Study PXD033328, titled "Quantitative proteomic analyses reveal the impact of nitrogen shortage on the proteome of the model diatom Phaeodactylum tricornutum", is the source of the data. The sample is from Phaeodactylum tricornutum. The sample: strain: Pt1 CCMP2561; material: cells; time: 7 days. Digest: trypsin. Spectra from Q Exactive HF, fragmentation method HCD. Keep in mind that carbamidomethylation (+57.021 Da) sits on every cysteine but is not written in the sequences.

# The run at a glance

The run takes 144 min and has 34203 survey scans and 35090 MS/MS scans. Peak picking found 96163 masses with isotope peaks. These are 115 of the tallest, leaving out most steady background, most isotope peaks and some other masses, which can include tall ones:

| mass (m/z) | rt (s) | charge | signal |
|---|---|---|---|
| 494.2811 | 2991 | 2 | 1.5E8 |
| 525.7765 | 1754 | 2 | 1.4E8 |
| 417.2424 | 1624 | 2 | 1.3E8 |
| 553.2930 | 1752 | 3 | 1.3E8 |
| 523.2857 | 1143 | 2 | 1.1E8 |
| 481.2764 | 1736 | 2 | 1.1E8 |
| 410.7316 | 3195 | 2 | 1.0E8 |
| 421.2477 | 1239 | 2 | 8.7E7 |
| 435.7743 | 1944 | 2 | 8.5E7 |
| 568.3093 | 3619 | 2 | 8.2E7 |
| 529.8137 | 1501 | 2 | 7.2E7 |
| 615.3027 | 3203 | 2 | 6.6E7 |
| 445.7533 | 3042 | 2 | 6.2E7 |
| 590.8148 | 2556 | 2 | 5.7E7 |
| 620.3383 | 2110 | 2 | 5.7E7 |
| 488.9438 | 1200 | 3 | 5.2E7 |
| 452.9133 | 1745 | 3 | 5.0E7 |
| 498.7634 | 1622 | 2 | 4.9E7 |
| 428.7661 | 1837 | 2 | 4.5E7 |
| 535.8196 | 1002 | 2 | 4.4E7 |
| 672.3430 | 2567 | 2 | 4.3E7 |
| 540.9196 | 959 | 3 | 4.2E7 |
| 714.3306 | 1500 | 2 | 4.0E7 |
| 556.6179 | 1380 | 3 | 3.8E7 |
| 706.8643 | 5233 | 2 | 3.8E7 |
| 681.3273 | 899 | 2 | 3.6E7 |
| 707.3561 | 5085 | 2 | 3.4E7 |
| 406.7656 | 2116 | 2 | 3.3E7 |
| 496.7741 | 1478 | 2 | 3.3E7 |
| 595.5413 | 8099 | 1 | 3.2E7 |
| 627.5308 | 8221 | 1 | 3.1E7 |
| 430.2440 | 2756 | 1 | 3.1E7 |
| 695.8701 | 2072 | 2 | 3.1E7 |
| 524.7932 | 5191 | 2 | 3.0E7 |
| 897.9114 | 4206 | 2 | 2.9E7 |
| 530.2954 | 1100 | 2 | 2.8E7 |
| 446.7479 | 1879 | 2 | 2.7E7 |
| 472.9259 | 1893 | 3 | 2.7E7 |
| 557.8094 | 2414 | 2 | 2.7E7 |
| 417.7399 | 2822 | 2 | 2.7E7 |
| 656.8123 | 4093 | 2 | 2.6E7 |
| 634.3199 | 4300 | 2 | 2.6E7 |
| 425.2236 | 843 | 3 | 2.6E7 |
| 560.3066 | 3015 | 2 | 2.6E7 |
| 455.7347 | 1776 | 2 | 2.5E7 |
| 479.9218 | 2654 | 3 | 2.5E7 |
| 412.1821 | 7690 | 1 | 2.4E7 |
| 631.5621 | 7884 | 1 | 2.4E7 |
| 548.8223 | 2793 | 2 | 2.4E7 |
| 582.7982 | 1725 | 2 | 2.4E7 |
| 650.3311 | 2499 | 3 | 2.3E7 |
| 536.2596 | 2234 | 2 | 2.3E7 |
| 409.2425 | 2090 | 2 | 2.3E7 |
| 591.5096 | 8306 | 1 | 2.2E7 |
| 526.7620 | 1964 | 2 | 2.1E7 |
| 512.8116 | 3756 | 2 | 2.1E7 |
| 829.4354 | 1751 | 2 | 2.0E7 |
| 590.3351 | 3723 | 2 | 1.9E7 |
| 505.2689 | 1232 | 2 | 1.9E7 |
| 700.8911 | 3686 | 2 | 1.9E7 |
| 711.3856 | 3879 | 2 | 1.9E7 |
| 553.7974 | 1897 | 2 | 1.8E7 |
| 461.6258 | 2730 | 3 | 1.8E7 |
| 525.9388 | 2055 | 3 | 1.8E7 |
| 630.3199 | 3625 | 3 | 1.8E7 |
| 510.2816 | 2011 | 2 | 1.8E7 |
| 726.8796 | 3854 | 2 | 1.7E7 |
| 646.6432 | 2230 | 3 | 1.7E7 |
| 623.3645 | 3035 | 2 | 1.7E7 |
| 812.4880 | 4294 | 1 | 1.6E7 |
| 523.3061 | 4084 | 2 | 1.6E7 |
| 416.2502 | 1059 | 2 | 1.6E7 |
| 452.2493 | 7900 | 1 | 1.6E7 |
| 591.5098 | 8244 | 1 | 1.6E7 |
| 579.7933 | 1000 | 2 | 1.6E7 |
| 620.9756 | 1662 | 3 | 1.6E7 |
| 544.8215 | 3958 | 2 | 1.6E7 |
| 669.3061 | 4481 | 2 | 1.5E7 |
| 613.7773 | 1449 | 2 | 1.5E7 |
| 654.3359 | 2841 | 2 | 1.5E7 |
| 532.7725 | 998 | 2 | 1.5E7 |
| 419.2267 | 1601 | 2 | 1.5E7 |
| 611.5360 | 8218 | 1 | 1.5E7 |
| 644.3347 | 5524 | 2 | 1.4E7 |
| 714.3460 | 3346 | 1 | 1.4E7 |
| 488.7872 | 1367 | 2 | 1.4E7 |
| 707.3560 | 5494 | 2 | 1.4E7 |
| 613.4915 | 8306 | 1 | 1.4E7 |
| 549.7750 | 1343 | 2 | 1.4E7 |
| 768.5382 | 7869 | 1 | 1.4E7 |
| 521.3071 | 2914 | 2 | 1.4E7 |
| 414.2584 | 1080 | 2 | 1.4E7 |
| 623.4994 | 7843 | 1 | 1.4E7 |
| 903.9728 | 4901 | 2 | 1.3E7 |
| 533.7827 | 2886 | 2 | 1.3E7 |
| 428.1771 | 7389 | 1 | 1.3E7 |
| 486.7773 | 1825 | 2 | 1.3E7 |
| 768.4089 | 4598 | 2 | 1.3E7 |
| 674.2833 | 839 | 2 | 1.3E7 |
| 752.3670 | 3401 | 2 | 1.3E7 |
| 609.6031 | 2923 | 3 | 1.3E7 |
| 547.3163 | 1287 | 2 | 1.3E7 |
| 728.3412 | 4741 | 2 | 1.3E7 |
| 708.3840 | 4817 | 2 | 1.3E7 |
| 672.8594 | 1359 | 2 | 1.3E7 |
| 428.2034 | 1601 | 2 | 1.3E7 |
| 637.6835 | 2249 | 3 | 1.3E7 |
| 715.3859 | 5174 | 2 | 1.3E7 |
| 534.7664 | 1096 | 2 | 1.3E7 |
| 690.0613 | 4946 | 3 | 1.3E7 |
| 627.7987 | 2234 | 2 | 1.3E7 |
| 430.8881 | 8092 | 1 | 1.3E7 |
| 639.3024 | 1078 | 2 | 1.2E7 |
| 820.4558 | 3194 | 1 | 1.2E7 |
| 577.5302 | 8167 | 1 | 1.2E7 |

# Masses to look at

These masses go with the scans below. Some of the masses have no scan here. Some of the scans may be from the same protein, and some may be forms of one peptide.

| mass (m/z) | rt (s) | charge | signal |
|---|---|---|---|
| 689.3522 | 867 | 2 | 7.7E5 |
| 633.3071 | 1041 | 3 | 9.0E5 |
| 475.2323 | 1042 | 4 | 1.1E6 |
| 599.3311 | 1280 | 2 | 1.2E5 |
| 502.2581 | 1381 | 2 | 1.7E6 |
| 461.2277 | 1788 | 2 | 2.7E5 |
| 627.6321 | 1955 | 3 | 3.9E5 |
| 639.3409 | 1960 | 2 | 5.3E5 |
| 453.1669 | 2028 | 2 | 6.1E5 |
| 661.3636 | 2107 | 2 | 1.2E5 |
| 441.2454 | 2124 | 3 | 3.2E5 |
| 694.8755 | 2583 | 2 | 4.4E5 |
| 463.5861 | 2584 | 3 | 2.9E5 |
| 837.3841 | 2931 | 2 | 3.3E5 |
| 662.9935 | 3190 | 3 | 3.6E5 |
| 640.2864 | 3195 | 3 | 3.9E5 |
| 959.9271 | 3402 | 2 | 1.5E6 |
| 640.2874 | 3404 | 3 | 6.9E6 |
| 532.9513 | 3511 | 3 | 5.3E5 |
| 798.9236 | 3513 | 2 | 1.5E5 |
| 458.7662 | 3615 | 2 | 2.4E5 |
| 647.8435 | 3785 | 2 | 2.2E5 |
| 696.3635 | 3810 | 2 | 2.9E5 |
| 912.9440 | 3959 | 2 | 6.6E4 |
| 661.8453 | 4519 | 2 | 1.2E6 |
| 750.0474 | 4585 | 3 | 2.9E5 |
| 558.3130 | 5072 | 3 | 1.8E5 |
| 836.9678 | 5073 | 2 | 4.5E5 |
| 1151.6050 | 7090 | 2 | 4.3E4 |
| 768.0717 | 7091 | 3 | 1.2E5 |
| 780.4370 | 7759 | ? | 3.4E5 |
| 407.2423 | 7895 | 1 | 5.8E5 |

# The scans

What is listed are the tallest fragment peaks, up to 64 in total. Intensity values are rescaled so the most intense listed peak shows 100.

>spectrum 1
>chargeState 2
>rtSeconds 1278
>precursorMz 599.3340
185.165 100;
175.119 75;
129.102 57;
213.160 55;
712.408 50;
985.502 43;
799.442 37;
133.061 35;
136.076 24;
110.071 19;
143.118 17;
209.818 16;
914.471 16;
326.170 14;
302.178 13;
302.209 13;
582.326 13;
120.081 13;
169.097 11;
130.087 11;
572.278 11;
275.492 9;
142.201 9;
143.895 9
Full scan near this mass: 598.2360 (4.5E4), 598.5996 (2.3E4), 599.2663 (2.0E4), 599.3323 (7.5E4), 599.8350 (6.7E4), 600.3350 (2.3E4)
Best candidate: VLADSPAIQQR
How sure: confident, 99%
From: Uncharacterized protein (PTTT1_LOCUS50317, A0A8J9SWV5)
Interpreted peaks: a2 = 185.165, y1 = 175.119, b2 = 213.160, y6 = 712.408, y9 = 985.502, y7 = 799.442, y8 = 914.471, PA internal = 169.097

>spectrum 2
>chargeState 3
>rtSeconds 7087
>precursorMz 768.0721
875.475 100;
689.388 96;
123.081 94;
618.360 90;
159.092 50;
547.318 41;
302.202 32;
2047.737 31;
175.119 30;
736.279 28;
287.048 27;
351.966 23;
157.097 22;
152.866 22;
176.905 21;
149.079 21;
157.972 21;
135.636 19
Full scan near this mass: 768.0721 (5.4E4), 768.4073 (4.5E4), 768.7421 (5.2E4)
Best candidate: GVASITSQGDAVEVLWAASTAIR
How sure: fairly confident, 90%
From: PsbP C-terminal domain-containing protein (PTTT1_LOCUS44859, A0A8J9T4G4)
Interpreted peaks: y8 = 875.475, y7 = 689.388, y6 = 618.360, imm(W) = 159.092, y5 = 547.318, y1 = 175.119, b2 = 157.097

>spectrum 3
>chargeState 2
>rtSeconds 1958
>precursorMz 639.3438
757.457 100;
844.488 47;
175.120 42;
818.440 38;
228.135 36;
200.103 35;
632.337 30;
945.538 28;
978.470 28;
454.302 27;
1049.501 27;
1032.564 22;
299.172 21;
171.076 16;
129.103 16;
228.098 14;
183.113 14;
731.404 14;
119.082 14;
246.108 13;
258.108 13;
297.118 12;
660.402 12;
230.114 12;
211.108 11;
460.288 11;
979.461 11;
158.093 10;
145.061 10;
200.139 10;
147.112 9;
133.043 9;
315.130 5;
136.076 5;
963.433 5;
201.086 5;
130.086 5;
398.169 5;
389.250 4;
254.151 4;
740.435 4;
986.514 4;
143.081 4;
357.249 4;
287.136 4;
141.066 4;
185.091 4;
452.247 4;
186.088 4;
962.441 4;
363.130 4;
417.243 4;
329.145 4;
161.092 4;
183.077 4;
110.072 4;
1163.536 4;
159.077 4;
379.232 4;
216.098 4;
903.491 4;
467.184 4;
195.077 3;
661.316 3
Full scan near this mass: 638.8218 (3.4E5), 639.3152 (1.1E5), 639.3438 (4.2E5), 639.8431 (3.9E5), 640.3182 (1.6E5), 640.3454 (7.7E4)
Best candidate: SGTSTSPSLATLR
How sure: fairly confident, 90%
From: Cytidyltransferase-like domain-containing protein (PHATRDRAFT_48302, B7G6N9)
Interpreted peaks: y7 = 757.457, y8 = 844.488, y1 = 175.120, y9 = 945.538, y10 = 1032.564, b3-H2O = 228.098, b3 = 246.108, y6 = 660.402, y4 = 460.288, y1-NH3 = 158.093, b2 = 145.061, b4-H2O = 315.130, y3 = 389.250, y7-NH3 = 740.435, y7(2+) = 379.232
Likely co-fragmented peptide: LNACSVSQLER (2+, m/z 638.82): b2 = 228.135, b3 = 299.172, y3 = 417.243, y5 = 632.337, y6 = 731.404, y7 = 818.440, y8 = 978.470, y9 = 1049.501

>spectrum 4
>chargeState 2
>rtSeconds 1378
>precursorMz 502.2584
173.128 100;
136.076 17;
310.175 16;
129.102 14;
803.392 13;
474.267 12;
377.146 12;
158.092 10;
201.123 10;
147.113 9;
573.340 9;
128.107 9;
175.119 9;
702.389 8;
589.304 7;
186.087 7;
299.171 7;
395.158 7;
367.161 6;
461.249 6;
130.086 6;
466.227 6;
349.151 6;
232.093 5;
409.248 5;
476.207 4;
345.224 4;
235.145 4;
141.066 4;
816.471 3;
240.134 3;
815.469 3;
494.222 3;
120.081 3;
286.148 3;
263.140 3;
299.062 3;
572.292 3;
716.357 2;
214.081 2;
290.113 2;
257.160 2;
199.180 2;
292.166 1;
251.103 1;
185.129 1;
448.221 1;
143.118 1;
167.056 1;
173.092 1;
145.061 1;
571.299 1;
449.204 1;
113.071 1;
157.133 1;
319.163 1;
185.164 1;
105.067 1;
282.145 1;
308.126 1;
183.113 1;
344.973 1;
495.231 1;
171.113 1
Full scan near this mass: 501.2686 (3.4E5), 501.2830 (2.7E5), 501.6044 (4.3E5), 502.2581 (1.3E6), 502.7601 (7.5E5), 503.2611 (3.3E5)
Best candidate: SISGSYVYK
How sure: confident, 98%
From: Rab GDP dissociation inhibitor (PTTT1_LOCUS21044, A0A8J9S678)
Interpreted peaks: a2 = 173.128, imm(Y) = 136.076, y2 = 310.175, y1-H2O = 129.102, y7 = 803.392, b2 = 201.123, y1 = 147.113, SGSY internal = 395.158, y1-NH3 = 130.086, SGS internal = 232.093, y3 = 409.248, YV-CO internal = 235.145, YV internal = 263.140, y6 = 716.357, SGS-H2O internal = 214.081, GSY-H2O internal = 290.113, y2-H2O = 292.166, SY internal = 251.103, SG internal = 145.061, GSY internal = 308.126, b2-H2O = 183.113

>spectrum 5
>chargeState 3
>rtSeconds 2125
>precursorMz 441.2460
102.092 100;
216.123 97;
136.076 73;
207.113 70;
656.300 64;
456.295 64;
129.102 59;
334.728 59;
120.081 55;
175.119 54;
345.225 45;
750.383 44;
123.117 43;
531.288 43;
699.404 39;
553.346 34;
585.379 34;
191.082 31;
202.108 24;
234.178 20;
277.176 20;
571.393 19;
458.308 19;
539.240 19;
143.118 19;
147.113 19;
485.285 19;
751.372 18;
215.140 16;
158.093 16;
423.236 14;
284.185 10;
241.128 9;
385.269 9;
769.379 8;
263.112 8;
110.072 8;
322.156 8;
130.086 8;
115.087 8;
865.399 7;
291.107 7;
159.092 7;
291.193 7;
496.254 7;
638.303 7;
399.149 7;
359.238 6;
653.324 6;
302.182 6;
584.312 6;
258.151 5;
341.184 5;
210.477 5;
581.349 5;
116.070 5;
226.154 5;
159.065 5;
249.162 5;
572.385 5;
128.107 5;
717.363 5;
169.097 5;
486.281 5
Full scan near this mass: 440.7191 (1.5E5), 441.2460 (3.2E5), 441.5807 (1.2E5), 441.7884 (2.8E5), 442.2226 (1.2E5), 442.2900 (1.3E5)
Best candidate: TRPADDLPPALR
How sure: fairly confident, 90%
From: Uncharacterized protein (PHATRDRAFT_36211, B7G0P8)
Interpreted peaks: b6 = 656.300, y4 = 456.295, y1 = 175.119, y5 = 553.346, y5(2+) = 277.176, b7-H2O = 751.372, y1-NH3 = 158.093, b2-NH3 = 241.128, b7 = 769.379, PADD internal = 399.149, y3 = 359.238

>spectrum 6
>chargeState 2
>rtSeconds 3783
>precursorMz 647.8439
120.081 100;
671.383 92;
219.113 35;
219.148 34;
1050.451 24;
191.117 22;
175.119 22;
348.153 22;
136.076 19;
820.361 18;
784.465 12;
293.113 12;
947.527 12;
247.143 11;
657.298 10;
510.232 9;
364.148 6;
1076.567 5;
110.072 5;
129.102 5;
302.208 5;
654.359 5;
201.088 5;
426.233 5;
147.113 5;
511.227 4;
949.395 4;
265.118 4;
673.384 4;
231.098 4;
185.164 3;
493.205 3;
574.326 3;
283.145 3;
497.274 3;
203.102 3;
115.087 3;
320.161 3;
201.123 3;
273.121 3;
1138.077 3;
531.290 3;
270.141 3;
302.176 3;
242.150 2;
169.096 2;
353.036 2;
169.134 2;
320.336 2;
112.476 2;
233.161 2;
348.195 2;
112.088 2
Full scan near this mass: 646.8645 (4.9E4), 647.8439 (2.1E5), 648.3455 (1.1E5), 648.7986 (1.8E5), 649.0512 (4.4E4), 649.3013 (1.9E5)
Best candidate: FAEYIPSLQAR
How sure: confident, 99%
From: Cytidyltransferase-like domain-containing protein (PHATRDRAFT_48302, B7G6N9)
Interpreted peaks: imm(F) = 120.081, y6 = 671.383, b2 = 219.113, a2 = 191.117, y1 = 175.119, b3 = 348.153, imm(Y) = 136.076, y7 = 784.465, EY internal = 293.113, y8 = 947.527, AEY internal = 364.148, y9 = 1076.567, y6-NH3 = 654.359, AE internal = 201.088, PSLQ internal = 426.233, b4 = 511.227, EY-CO internal = 265.118, b4-H2O = 493.205, y5 = 574.326, PSLQA internal = 497.274, a3 = 320.161, SL internal = 201.123, LQ internal = 242.150, imm(R-NH3) = 112.088

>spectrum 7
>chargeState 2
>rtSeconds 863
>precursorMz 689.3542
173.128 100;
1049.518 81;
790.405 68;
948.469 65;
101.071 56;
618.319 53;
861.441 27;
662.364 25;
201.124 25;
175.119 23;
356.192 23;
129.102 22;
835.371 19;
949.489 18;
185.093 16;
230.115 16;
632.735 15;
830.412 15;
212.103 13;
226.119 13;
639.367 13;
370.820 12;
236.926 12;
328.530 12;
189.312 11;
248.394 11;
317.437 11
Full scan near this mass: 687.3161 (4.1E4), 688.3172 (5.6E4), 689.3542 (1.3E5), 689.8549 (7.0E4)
Best candidate: SLQTSATASSAPTR
How sure: confident, 99%
From: Cytidyltransferase-like domain-containing protein (PHATRDRAFT_48302, B7G6N9)
Interpreted peaks: a2 = 173.128, y11 = 1049.518, y8 = 790.405, y10 = 948.469, imm(Q) = 101.071, y6 = 618.319, y9 = 861.441, b2 = 201.124, y1 = 175.119, y3-NH3 = 356.192, QT internal = 230.115, QT-H2O internal = 212.103

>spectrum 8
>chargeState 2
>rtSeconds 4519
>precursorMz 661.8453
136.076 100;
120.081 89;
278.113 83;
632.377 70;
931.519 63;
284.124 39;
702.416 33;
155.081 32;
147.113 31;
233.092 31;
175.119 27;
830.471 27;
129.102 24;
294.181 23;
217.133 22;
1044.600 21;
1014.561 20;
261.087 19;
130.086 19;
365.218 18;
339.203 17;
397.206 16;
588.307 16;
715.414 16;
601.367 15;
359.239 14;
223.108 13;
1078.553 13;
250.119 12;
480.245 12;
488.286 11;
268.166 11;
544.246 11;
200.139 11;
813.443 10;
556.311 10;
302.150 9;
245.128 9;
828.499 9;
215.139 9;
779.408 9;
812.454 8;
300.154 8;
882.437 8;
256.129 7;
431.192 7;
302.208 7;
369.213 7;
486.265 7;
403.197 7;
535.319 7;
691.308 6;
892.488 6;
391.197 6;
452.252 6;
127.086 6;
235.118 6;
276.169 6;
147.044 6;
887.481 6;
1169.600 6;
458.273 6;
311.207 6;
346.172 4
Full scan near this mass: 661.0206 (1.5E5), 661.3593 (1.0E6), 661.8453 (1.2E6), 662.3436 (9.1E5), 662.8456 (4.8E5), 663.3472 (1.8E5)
Best candidate: FPGELM(ox)PGLAFK
How sure: confident, 99%
From: Protein fucoxanthin chlorophyll a/c protein (Lhcf15, B7G8Q1)
Interpreted peaks: imm(F) = 120.081, y6 = 632.377, PGE internal = 284.124, y1 = 147.113, y1-H2O = 129.102, y2 = 294.181, a2 = 217.133, y10-CH4SO = 1014.561, y1-NH3 = 130.086, y3 = 365.218, PGLA internal = 339.203, PGEL internal = 397.206, y11(2+) = 588.307, y7-CH4SO = 715.414, y10 = 1078.553, PGL internal = 268.166, PGELM(ox) internal = 544.246, y11-CH4SO(2+) = 556.311, b3 = 302.150, b2 = 245.128, y8-CH4SO = 828.499, y7 = 779.408, GEL internal = 300.154, b4 = 431.192, a4 = 403.197, y5 = 535.319, b6 = 691.308, y8 = 892.488, y2-H2O = 276.169
Likely co-fragmented peptide: YNITQTIEAIR (2+, m/z 661.36): y1 = 175.119, b2 = 278.113, y3 = 359.239, b3 = 391.197, y4 = 488.286, y5 = 601.367, y6 = 702.416, y7 = 830.471, y8 = 931.519, y9 = 1044.600

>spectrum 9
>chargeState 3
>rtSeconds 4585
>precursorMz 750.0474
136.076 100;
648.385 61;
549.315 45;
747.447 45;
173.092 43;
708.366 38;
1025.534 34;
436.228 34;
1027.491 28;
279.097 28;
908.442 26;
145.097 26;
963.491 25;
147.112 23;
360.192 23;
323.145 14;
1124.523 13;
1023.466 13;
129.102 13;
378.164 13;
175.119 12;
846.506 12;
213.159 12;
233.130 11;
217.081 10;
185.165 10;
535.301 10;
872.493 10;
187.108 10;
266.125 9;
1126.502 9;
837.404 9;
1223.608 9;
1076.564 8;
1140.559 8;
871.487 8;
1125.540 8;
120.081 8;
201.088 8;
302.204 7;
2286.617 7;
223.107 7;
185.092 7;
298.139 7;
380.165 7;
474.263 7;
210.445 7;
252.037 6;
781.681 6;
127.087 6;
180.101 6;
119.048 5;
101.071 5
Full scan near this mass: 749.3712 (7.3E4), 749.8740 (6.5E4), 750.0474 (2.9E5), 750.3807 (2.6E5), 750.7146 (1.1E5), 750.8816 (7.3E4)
Best candidate: GAHGIIVVYDVTDAESFNNVK
How sure: confident, 99%
From: Uncharacterized protein (Rab1a, B7G8A9)
Interpreted peaks: imm(Y) = 136.076, b7 = 648.385, b6 = 549.315, b8 = 747.447, AE-CO internal = 173.092, y6 = 708.366, b10 = 1025.534, b5 = 436.228, YD internal = 279.097, y8 = 908.442, y17(2+) = 963.491, y1 = 147.112, b4 = 323.145, y10 = 1124.523, y9 = 1023.466, y1-H2O = 129.102, VYD internal = 378.164, IV internal = 213.159, TD internal = 217.081, IV-CO internal = 185.165, b3 = 266.125, y7 = 837.404, imm(F) = 120.081, AE internal = 201.088, y4 = 474.263, a2 = 101.071

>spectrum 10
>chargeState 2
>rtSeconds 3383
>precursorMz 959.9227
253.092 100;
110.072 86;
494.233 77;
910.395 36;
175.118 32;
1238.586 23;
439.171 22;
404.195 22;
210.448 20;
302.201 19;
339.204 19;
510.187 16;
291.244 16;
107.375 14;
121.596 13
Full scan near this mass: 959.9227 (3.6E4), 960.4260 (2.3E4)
Best candidate: HDWQNTVQPGFDGFDR
How sure: fairly confident, 90%
From: Protein fucoxanthin chlorophyll a/c protein (Lhcf15, B7G8Q1)
Interpreted peaks: b2 = 253.092, imm(H) = 110.072, y4 = 494.233, y8 = 910.395, y1 = 175.118, y11 = 1238.586, b3 = 439.171

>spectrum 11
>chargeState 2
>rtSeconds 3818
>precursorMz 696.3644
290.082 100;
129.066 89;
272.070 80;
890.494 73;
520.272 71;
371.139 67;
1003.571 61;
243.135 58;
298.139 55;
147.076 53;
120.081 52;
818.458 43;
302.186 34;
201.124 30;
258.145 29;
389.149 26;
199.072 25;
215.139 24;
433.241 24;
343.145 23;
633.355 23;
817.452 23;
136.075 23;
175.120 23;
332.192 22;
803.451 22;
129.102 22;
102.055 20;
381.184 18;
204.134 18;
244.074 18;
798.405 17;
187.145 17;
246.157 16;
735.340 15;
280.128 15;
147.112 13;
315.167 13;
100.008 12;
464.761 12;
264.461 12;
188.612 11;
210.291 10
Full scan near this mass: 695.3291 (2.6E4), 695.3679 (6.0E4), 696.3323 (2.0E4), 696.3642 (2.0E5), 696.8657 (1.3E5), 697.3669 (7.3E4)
Best candidate: ECVISGLLSTQGK
How sure: confident, 99%
From: Rab GDP dissociation inhibitor (PTTT1_LOCUS21044, A0A8J9S678)
Interpreted peaks: b2 = 290.082, b2-H2O = 272.070, y9 = 890.494, y5 = 520.272, b3-H2O = 371.139, y10 = 1003.571, IS internal = 201.124, ISG internal = 258.145, b3 = 389.149, y4 = 433.241, y6 = 633.355, y3 = 332.192, y8 = 803.451, y1-H2O = 129.102, a1 = 102.055, y2 = 204.134, y1 = 147.112, y3-NH3 = 315.167

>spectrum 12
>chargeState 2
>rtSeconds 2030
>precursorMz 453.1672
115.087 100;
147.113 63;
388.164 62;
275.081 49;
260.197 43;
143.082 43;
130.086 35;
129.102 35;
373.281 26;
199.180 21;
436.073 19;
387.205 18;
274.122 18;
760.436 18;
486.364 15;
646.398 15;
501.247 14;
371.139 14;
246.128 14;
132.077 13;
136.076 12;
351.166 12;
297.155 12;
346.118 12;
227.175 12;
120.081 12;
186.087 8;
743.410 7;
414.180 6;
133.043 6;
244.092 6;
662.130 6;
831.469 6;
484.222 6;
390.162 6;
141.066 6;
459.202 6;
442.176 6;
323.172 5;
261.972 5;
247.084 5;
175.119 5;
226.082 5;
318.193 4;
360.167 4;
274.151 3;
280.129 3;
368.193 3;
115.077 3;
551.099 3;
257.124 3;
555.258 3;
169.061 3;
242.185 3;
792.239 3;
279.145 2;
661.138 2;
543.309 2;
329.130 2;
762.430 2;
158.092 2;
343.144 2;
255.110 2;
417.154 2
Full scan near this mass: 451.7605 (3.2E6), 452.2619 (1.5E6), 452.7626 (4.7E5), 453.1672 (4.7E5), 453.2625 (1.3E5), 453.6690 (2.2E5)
Best candidate: no reliable match
Some peaks fit a peptide that may have been co-isolated: AANCLLLK (2+, m/z 451.76): b2 = 143.082, y1 = 147.113, b3 = 257.124, y2 = 260.197, y3 = 373.281, b4 = 417.154, y4 = 486.364, y5 = 646.398, y6 = 760.436

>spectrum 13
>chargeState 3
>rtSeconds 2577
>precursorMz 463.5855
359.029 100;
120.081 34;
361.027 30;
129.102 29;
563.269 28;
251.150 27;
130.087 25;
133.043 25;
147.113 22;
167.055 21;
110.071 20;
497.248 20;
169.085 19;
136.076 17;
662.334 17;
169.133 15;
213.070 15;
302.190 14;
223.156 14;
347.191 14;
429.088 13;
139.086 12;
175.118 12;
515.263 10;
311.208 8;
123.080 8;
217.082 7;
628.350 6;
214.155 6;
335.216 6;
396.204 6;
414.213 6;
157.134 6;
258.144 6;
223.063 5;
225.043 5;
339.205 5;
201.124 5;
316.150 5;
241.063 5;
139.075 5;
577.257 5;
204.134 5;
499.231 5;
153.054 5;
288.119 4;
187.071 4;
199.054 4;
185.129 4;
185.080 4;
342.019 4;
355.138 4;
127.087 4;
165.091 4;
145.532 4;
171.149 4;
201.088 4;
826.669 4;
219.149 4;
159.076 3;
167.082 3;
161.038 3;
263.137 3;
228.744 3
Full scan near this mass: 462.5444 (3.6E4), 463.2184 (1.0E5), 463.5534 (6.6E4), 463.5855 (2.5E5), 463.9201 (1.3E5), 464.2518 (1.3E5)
Best candidate: HLYTLVVTDAEK
How sure: confident, 99%
From: 60S ribosomal protein L38 (PTTT1_LOCUS52155, A0A8J9T735)
Interpreted peaks: y1-H2O = 129.102, y5 = 563.269, b2 = 251.150, y1-NH3 = 130.087, y1 = 147.113, imm(H) = 110.071, b4-H2O = 497.248, imm(Y) = 136.076, y6 = 662.334, a2 = 223.156, y3 = 347.191, b4 = 515.263, b5 = 628.350, b3-H2O = 396.204, b3 = 414.213, y2-H2O = 258.144, VTD internal = 316.150, TDA internal = 288.119

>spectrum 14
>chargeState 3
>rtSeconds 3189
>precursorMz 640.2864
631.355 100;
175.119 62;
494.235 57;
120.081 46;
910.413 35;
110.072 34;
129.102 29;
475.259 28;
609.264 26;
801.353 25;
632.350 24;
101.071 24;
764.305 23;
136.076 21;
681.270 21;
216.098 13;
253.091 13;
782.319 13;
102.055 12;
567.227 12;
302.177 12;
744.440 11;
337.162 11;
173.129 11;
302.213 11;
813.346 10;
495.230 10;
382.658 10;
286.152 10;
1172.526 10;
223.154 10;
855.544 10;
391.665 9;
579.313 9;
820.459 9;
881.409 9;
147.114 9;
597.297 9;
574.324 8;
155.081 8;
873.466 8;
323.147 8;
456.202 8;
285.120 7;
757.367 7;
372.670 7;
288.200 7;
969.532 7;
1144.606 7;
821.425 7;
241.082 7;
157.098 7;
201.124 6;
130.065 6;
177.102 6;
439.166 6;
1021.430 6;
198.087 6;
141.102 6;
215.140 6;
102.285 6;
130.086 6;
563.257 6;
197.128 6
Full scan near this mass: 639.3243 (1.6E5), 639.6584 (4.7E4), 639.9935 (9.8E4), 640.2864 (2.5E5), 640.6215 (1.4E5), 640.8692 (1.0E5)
The same neutral mass as scan 10, in a different charge state, but 3 min earlier. Recurring here: that scan's b2, b3, y1, y4 and y8.
Best candidate: HDWQNTVQPGFDGFDR
How sure: confident, 99%
From: Protein fucoxanthin chlorophyll a/c protein (Lhcf15, B7G8Q1)
Interpreted peaks: y1 = 175.119, y4 = 494.235, imm(F) = 120.081, y8 = 910.413, imm(H) = 110.072, y5 = 609.264, imm(Q) = 101.071, b6-H2O = 764.305, b5 = 681.270, b2 = 253.091, b6 = 782.319, b4 = 567.227, y7 = 813.346, b6-H2O(2+) = 382.658, b6(2+) = 391.665, b3 = 439.166, y9-NH3 = 1021.430

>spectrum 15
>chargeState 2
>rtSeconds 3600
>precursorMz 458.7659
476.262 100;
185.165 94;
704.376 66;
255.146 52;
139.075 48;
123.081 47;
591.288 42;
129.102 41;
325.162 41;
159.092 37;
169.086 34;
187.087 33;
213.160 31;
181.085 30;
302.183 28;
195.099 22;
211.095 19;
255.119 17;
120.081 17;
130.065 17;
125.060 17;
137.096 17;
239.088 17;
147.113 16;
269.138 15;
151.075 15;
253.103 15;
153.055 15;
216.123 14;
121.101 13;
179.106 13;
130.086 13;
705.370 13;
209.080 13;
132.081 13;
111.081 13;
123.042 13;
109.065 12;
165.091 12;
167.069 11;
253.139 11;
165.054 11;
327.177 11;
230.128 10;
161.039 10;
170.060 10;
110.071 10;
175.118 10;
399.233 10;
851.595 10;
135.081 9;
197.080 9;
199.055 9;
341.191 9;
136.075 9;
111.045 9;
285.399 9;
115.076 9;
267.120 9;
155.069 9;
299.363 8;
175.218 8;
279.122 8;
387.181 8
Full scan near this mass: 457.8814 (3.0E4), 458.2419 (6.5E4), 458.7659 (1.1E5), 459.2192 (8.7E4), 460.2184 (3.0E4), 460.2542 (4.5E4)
Best candidate: VLLDGFPR
How sure: leaning, 70%
From: Adenylate kinase (PTTT1_LOCUS11179, A0A8J9S2J4), if the peptide is right
Interpreted peaks: y4 = 476.262, a2 = 185.165, y6 = 704.376, y2-NH3 = 255.146, y5 = 591.288, b2 = 213.160, imm(F) = 120.081, y1 = 175.118

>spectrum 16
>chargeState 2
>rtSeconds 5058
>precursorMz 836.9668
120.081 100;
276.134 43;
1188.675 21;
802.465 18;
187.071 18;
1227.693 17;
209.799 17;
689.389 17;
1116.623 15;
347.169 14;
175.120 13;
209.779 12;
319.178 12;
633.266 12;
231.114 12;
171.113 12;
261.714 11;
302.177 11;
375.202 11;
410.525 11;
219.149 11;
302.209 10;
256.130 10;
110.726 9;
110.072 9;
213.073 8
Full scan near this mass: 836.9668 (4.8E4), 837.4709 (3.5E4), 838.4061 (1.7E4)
Best candidate: GAFVAPSAAVIGDVTIGK
How sure: fairly confident, 90%
From: Gamma carbonic anhydrase family protein (PHATRDRAFT_35304, B7FY50)
Interpreted peaks: imm(F) = 120.081, b3 = 276.134, y8 = 802.465, y13 = 1227.693, VA internal = 171.113, b4 = 375.202, APS internal = 256.130

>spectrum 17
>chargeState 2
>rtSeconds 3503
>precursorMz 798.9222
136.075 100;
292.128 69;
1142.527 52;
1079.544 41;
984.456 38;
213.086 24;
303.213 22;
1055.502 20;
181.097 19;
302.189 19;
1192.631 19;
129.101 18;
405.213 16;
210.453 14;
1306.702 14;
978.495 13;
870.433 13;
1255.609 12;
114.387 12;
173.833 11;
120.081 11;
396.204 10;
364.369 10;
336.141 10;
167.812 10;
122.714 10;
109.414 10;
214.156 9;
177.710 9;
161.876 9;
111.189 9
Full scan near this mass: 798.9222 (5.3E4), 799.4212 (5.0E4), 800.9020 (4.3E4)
Best candidate: YQLLTGAGFEVDRK
How sure: fairly confident, 90%
From: PsbP C-terminal domain-containing protein (PTTT1_LOCUS44859, A0A8J9T4G4)
Interpreted peaks: imm(Y) = 136.075, b2 = 292.128, y10 = 1079.544, y2 = 303.213, y11 = 1192.631, y1-H2O = 129.101, b3 = 405.213, y9 = 978.495, imm(F) = 120.081

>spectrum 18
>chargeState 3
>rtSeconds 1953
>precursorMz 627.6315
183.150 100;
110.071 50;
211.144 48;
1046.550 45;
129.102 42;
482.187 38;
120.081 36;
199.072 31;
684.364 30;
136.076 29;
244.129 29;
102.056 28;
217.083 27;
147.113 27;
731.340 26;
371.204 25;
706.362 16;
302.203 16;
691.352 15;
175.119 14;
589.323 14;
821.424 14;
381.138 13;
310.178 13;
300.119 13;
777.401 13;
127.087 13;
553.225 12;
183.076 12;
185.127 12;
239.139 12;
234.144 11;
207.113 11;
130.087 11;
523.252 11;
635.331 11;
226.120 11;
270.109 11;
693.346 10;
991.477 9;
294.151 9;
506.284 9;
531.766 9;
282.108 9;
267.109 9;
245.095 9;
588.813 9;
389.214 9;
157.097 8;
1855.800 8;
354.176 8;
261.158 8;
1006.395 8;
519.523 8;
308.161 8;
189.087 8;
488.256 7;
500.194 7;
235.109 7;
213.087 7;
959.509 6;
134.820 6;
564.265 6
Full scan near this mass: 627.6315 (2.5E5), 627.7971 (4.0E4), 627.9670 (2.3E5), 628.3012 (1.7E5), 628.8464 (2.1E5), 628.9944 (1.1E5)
Best candidate: (pyro)-QASETAALASM(ox)HAIEHSK
How sure: fairly confident, 90%
From: Gamma carbonic anhydrase family protein (PHATRDRAFT_35304, B7FY50)
Interpreted peaks: imm(H) = 110.071, y1-H2O = 129.102, b5-H2O = 482.187, y6 = 684.364, TAA internal = 244.129, imm(E) = 102.056, y1 = 147.113, y3 = 371.204, y13(2+) = 691.352, y7 = 821.424, b4-H2O = 381.138, b6-H2O = 553.225, b2 = 183.076, y2 = 234.144, y1-NH3 = 130.087, TAA-H2O internal = 226.120, b3 = 270.109, y3-NH3 = 354.176, b5 = 500.194

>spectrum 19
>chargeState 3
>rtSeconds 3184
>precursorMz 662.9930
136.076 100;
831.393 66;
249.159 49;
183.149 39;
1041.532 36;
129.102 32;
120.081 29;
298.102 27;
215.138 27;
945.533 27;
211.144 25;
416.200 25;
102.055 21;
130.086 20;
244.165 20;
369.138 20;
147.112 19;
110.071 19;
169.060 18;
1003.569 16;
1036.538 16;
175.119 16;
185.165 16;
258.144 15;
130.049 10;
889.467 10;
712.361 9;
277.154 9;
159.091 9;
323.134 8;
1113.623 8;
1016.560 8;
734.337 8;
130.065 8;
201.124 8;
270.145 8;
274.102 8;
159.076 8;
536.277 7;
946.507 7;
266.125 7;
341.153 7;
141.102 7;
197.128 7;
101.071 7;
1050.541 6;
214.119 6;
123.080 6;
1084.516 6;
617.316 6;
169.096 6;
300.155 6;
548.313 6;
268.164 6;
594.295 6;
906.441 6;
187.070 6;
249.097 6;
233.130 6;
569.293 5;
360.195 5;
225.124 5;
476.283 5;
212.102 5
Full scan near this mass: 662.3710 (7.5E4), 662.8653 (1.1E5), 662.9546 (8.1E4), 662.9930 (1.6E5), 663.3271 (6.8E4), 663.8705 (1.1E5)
Best candidate: EGEAATLQHQTWVNFQK
How sure: fairly confident, 90%
From: Uncharacterized protein (PTTT1_LOCUS50317, A0A8J9SWV5)
Interpreted peaks: y1-H2O = 129.102, imm(F) = 120.081, b3-H2O = 298.102, a1 = 102.055, y1-NH3 = 130.086, b4-H2O = 369.138, y1 = 147.112, imm(H) = 110.071, b2-H2O = 169.060, y2-NH3 = 258.144, imm(W) = 159.091, a2 = 159.076, y4 = 536.277, imm(Q) = 101.071, y8 = 1050.541, y9(2+) = 594.295, b2 = 187.070

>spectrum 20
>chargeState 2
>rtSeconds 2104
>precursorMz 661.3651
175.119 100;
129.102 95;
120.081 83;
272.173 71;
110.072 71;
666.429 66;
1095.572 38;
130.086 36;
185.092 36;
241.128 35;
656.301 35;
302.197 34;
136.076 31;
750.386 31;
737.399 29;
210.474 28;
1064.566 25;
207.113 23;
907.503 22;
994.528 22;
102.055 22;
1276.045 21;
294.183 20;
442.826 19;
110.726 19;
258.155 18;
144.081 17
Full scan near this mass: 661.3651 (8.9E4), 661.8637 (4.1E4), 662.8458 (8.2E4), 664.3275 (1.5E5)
Best candidate: TRPADDLPPALR
How sure: fairly confident, 90%
From: Uncharacterized protein (PHATRDRAFT_36211, B7G0P8)
Interpreted peaks: y1 = 175.119, y6 = 666.429, b2-NH3 = 241.128, b6 = 656.301, y10 = 1064.566, b2 = 258.155

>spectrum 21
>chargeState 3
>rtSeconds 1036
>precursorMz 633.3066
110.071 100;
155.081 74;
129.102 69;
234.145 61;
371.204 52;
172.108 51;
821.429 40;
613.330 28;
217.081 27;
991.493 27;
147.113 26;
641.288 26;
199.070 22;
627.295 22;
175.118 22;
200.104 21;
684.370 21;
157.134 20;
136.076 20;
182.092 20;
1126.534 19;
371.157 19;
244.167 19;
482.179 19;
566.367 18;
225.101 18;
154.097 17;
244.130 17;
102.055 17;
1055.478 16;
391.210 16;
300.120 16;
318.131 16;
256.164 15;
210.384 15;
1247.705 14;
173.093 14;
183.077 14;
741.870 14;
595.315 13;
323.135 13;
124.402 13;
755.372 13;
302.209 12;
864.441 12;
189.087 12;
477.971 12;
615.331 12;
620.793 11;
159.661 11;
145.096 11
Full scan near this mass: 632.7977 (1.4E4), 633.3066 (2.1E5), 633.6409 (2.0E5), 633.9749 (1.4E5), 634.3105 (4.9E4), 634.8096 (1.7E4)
Relative to scan 18, this peptide measures about 17.03 Da heavier. Shared peaks include scan 18's y1, y2, y3, y6 and y7. Shifted by that mass: that scan's b2 to 200.104.
Best candidate: QASETAALASM(ox)HAIEHSK
How sure: confident, 99%
From: Gamma carbonic anhydrase family protein (PHATRDRAFT_35304, B7FY50)
Interpreted peaks: imm(H) = 110.071, TA-H2O internal = 155.081, y1-H2O = 129.102, y2 = 234.145, y3 = 371.204, a2 = 172.108, y7 = 821.429, y5 = 613.330, SE internal = 217.081, y9-CH4SO = 991.493, y1 = 147.113, b7-H2O = 641.288, SE-H2O internal = 199.070, b2 = 200.104, y6 = 684.370, b2-H2O = 182.092, y10 = 1126.534, TAA internal = 244.130, imm(E) = 102.055, SET-H2O internal = 300.120, SET internal = 318.131, AAL internal = 256.164, TA internal = 173.093, b2-NH3 = 183.077, y14(2+) = 741.870, y5-H2O = 595.315, SE-CO internal = 189.087, TA-CO internal = 145.096

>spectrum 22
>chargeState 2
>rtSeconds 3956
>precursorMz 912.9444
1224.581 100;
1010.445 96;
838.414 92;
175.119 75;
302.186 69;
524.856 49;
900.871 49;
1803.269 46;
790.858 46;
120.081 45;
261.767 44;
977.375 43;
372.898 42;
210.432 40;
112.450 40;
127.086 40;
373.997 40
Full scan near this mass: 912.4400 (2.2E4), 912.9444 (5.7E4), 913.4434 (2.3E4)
Best candidate: GDVNTITIGDYTNIGDR via the M+1 peak
How sure: fairly confident, 90%
From: Gamma carbonic anhydrase family protein (PHATRDRAFT_35304, B7FY50)
Interpreted peaks: y11 = 1224.581, y9 = 1010.445, y7 = 838.414, y1 = 175.119

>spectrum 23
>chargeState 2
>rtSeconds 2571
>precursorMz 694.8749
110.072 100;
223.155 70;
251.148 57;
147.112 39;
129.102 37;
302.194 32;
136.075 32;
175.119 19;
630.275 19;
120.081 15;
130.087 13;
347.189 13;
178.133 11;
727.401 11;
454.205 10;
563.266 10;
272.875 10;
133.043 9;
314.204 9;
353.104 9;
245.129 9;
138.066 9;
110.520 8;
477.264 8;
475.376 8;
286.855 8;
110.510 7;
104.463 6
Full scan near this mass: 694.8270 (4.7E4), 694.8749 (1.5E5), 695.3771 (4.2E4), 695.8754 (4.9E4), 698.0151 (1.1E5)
Same neutral mass as scan 13, at another charge and at about the same time. Shared peaks include that scan's b2, y1, y3 and y5.
Best candidate: HLYTLVVTDAEK
How sure: fairly confident, 90%
From: 60S ribosomal protein L38 (PTTT1_LOCUS52155, A0A8J9T735)
Interpreted peaks: imm(H) = 110.072, a2 = 223.155, b2 = 251.148, y1 = 147.112, y1-H2O = 129.102, imm(Y) = 136.075, y1-NH3 = 130.087, y3 = 347.189, b6 = 727.401, y5 = 563.266, TLV internal = 314.204, YTLV internal = 477.264

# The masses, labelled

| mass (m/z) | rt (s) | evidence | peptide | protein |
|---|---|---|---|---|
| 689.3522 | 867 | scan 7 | SLQTSATASSAPTR | Cytidyltransferase-like domain-containing protein (B7G6N9) |
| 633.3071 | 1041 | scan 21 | QASETAALASM(ox)HAIEHSK | Gamma carbonic anhydrase family protein (B7FY50) |
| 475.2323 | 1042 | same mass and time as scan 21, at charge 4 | QASETAALASM(ox)HAIEHSK | Gamma carbonic anhydrase family protein (B7FY50) |
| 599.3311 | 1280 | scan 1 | VLADSPAIQQR | Uncharacterized protein (A0A8J9SWV5) |
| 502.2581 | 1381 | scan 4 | SISGSYVYK | Rab GDP dissociation inhibitor (A0A8J9S678) |
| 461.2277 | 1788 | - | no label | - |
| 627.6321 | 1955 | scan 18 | (pyro)-QASETAALASM(ox)HAIEHSK | Gamma carbonic anhydrase family protein (B7FY50) |
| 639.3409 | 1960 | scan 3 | SGTSTSPSLATLR | Cytidyltransferase-like domain-containing protein (B7G6N9) |
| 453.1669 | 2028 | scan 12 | no label | - |
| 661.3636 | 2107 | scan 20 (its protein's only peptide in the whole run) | TRPADDLPPALR | Uncharacterized protein (B7G0P8) (rests on one peptide) |
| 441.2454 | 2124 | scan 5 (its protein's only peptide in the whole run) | TRPADDLPPALR | Uncharacterized protein (B7G0P8) (rests on one peptide) |
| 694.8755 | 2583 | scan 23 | HLYTLVVTDAEK | 60S ribosomal protein L38 (A0A8J9T735) |
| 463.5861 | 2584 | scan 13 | HLYTLVVTDAEK | 60S ribosomal protein L38 (A0A8J9T735) |
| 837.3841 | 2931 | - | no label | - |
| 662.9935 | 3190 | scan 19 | EGEAATLQHQTWVNFQK | Uncharacterized protein (A0A8J9SWV5) |
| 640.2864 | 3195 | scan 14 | HDWQNTVQPGFDGFDR | Lhcf15 |
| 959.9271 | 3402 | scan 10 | HDWQNTVQPGFDGFDR | Lhcf15 |
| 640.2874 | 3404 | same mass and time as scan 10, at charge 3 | HDWQNTVQPGFDGFDR | Lhcf15 |
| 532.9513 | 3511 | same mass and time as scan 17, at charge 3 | YQLLTGAGFEVDRK | PsbP C-terminal domain-containing protein (A0A8J9T4G4) |
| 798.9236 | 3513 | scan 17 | YQLLTGAGFEVDRK | PsbP C-terminal domain-containing protein (A0A8J9T4G4) |
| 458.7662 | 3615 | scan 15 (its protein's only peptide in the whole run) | VLLDGFPR (uncertain) | Adenylate kinase (A0A8J9S2J4), if the peptide is right (rests on one peptide) |
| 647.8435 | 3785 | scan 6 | FAEYIPSLQAR | Cytidyltransferase-like domain-containing protein (B7G6N9) |
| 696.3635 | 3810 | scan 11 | ECVISGLLSTQGK | Rab GDP dissociation inhibitor (A0A8J9S678) |
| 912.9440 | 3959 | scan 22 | GDVNTITIGDYTNIGDR via the M+1 peak | Gamma carbonic anhydrase family protein (B7FY50) |
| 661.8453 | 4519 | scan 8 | FPGELM(ox)PGLAFK | Lhcf15 |
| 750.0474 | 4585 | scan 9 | GAHGIIVVYDVTDAESFNNVK | Rab1a |
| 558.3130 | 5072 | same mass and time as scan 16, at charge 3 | GAFVAPSAAVIGDVTIGK | Gamma carbonic anhydrase family protein (B7FY50) |
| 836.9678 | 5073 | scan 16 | GAFVAPSAAVIGDVTIGK | Gamma carbonic anhydrase family protein (B7FY50) |
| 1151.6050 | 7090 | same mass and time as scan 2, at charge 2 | GVASITSQGDAVEVLWAASTAIR | PsbP C-terminal domain-containing protein (A0A8J9T4G4) |
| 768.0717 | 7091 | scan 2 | GVASITSQGDAVEVLWAASTAIR | PsbP C-terminal domain-containing protein (A0A8J9T4G4) |
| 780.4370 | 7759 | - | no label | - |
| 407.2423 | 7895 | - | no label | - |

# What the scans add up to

- Scans 1 and 19: 2 peptides of Uncharacterized protein (PTTT1_LOCUS50317, A0A8J9SWV5). These scans cover residues 74-90 and 219-229 of its 231 residues.
- Scans 2 and 17: 2 peptides of PsbP C-terminal domain-containing protein (PTTT1_LOCUS44859, A0A8J9T4G4). These scans cover residues 240-276 of its 315 residues.
- Scans 3, 6 and 7: 3 peptides of Cytidyltransferase-like domain-containing protein (PHATRDRAFT_48302, B7G6N9). These scans cover residues 117-129, 384-394 and 483-496 of its 549 residues.
- Scans 4 and 11: 2 peptides of Rab GDP dissociation inhibitor (PTTT1_LOCUS21044, A0A8J9S678). These scans cover residues 20-32 and 106-114 of its 446 residues.
- Scans 8, 10 and 14: 2 peptides of Protein fucoxanthin chlorophyll a/c protein (Lhcf15, B7G8Q1). These scans cover residues 92-103 and 178-193 of its 203 residues.
- Scans 16, 18, 21 and 22: 3 peptides of Gamma carbonic anhydrase family protein (PHATRDRAFT_35304, B7FY50). These scans cover residues 9-26, 38-54 and 151-168 of its 175 residues.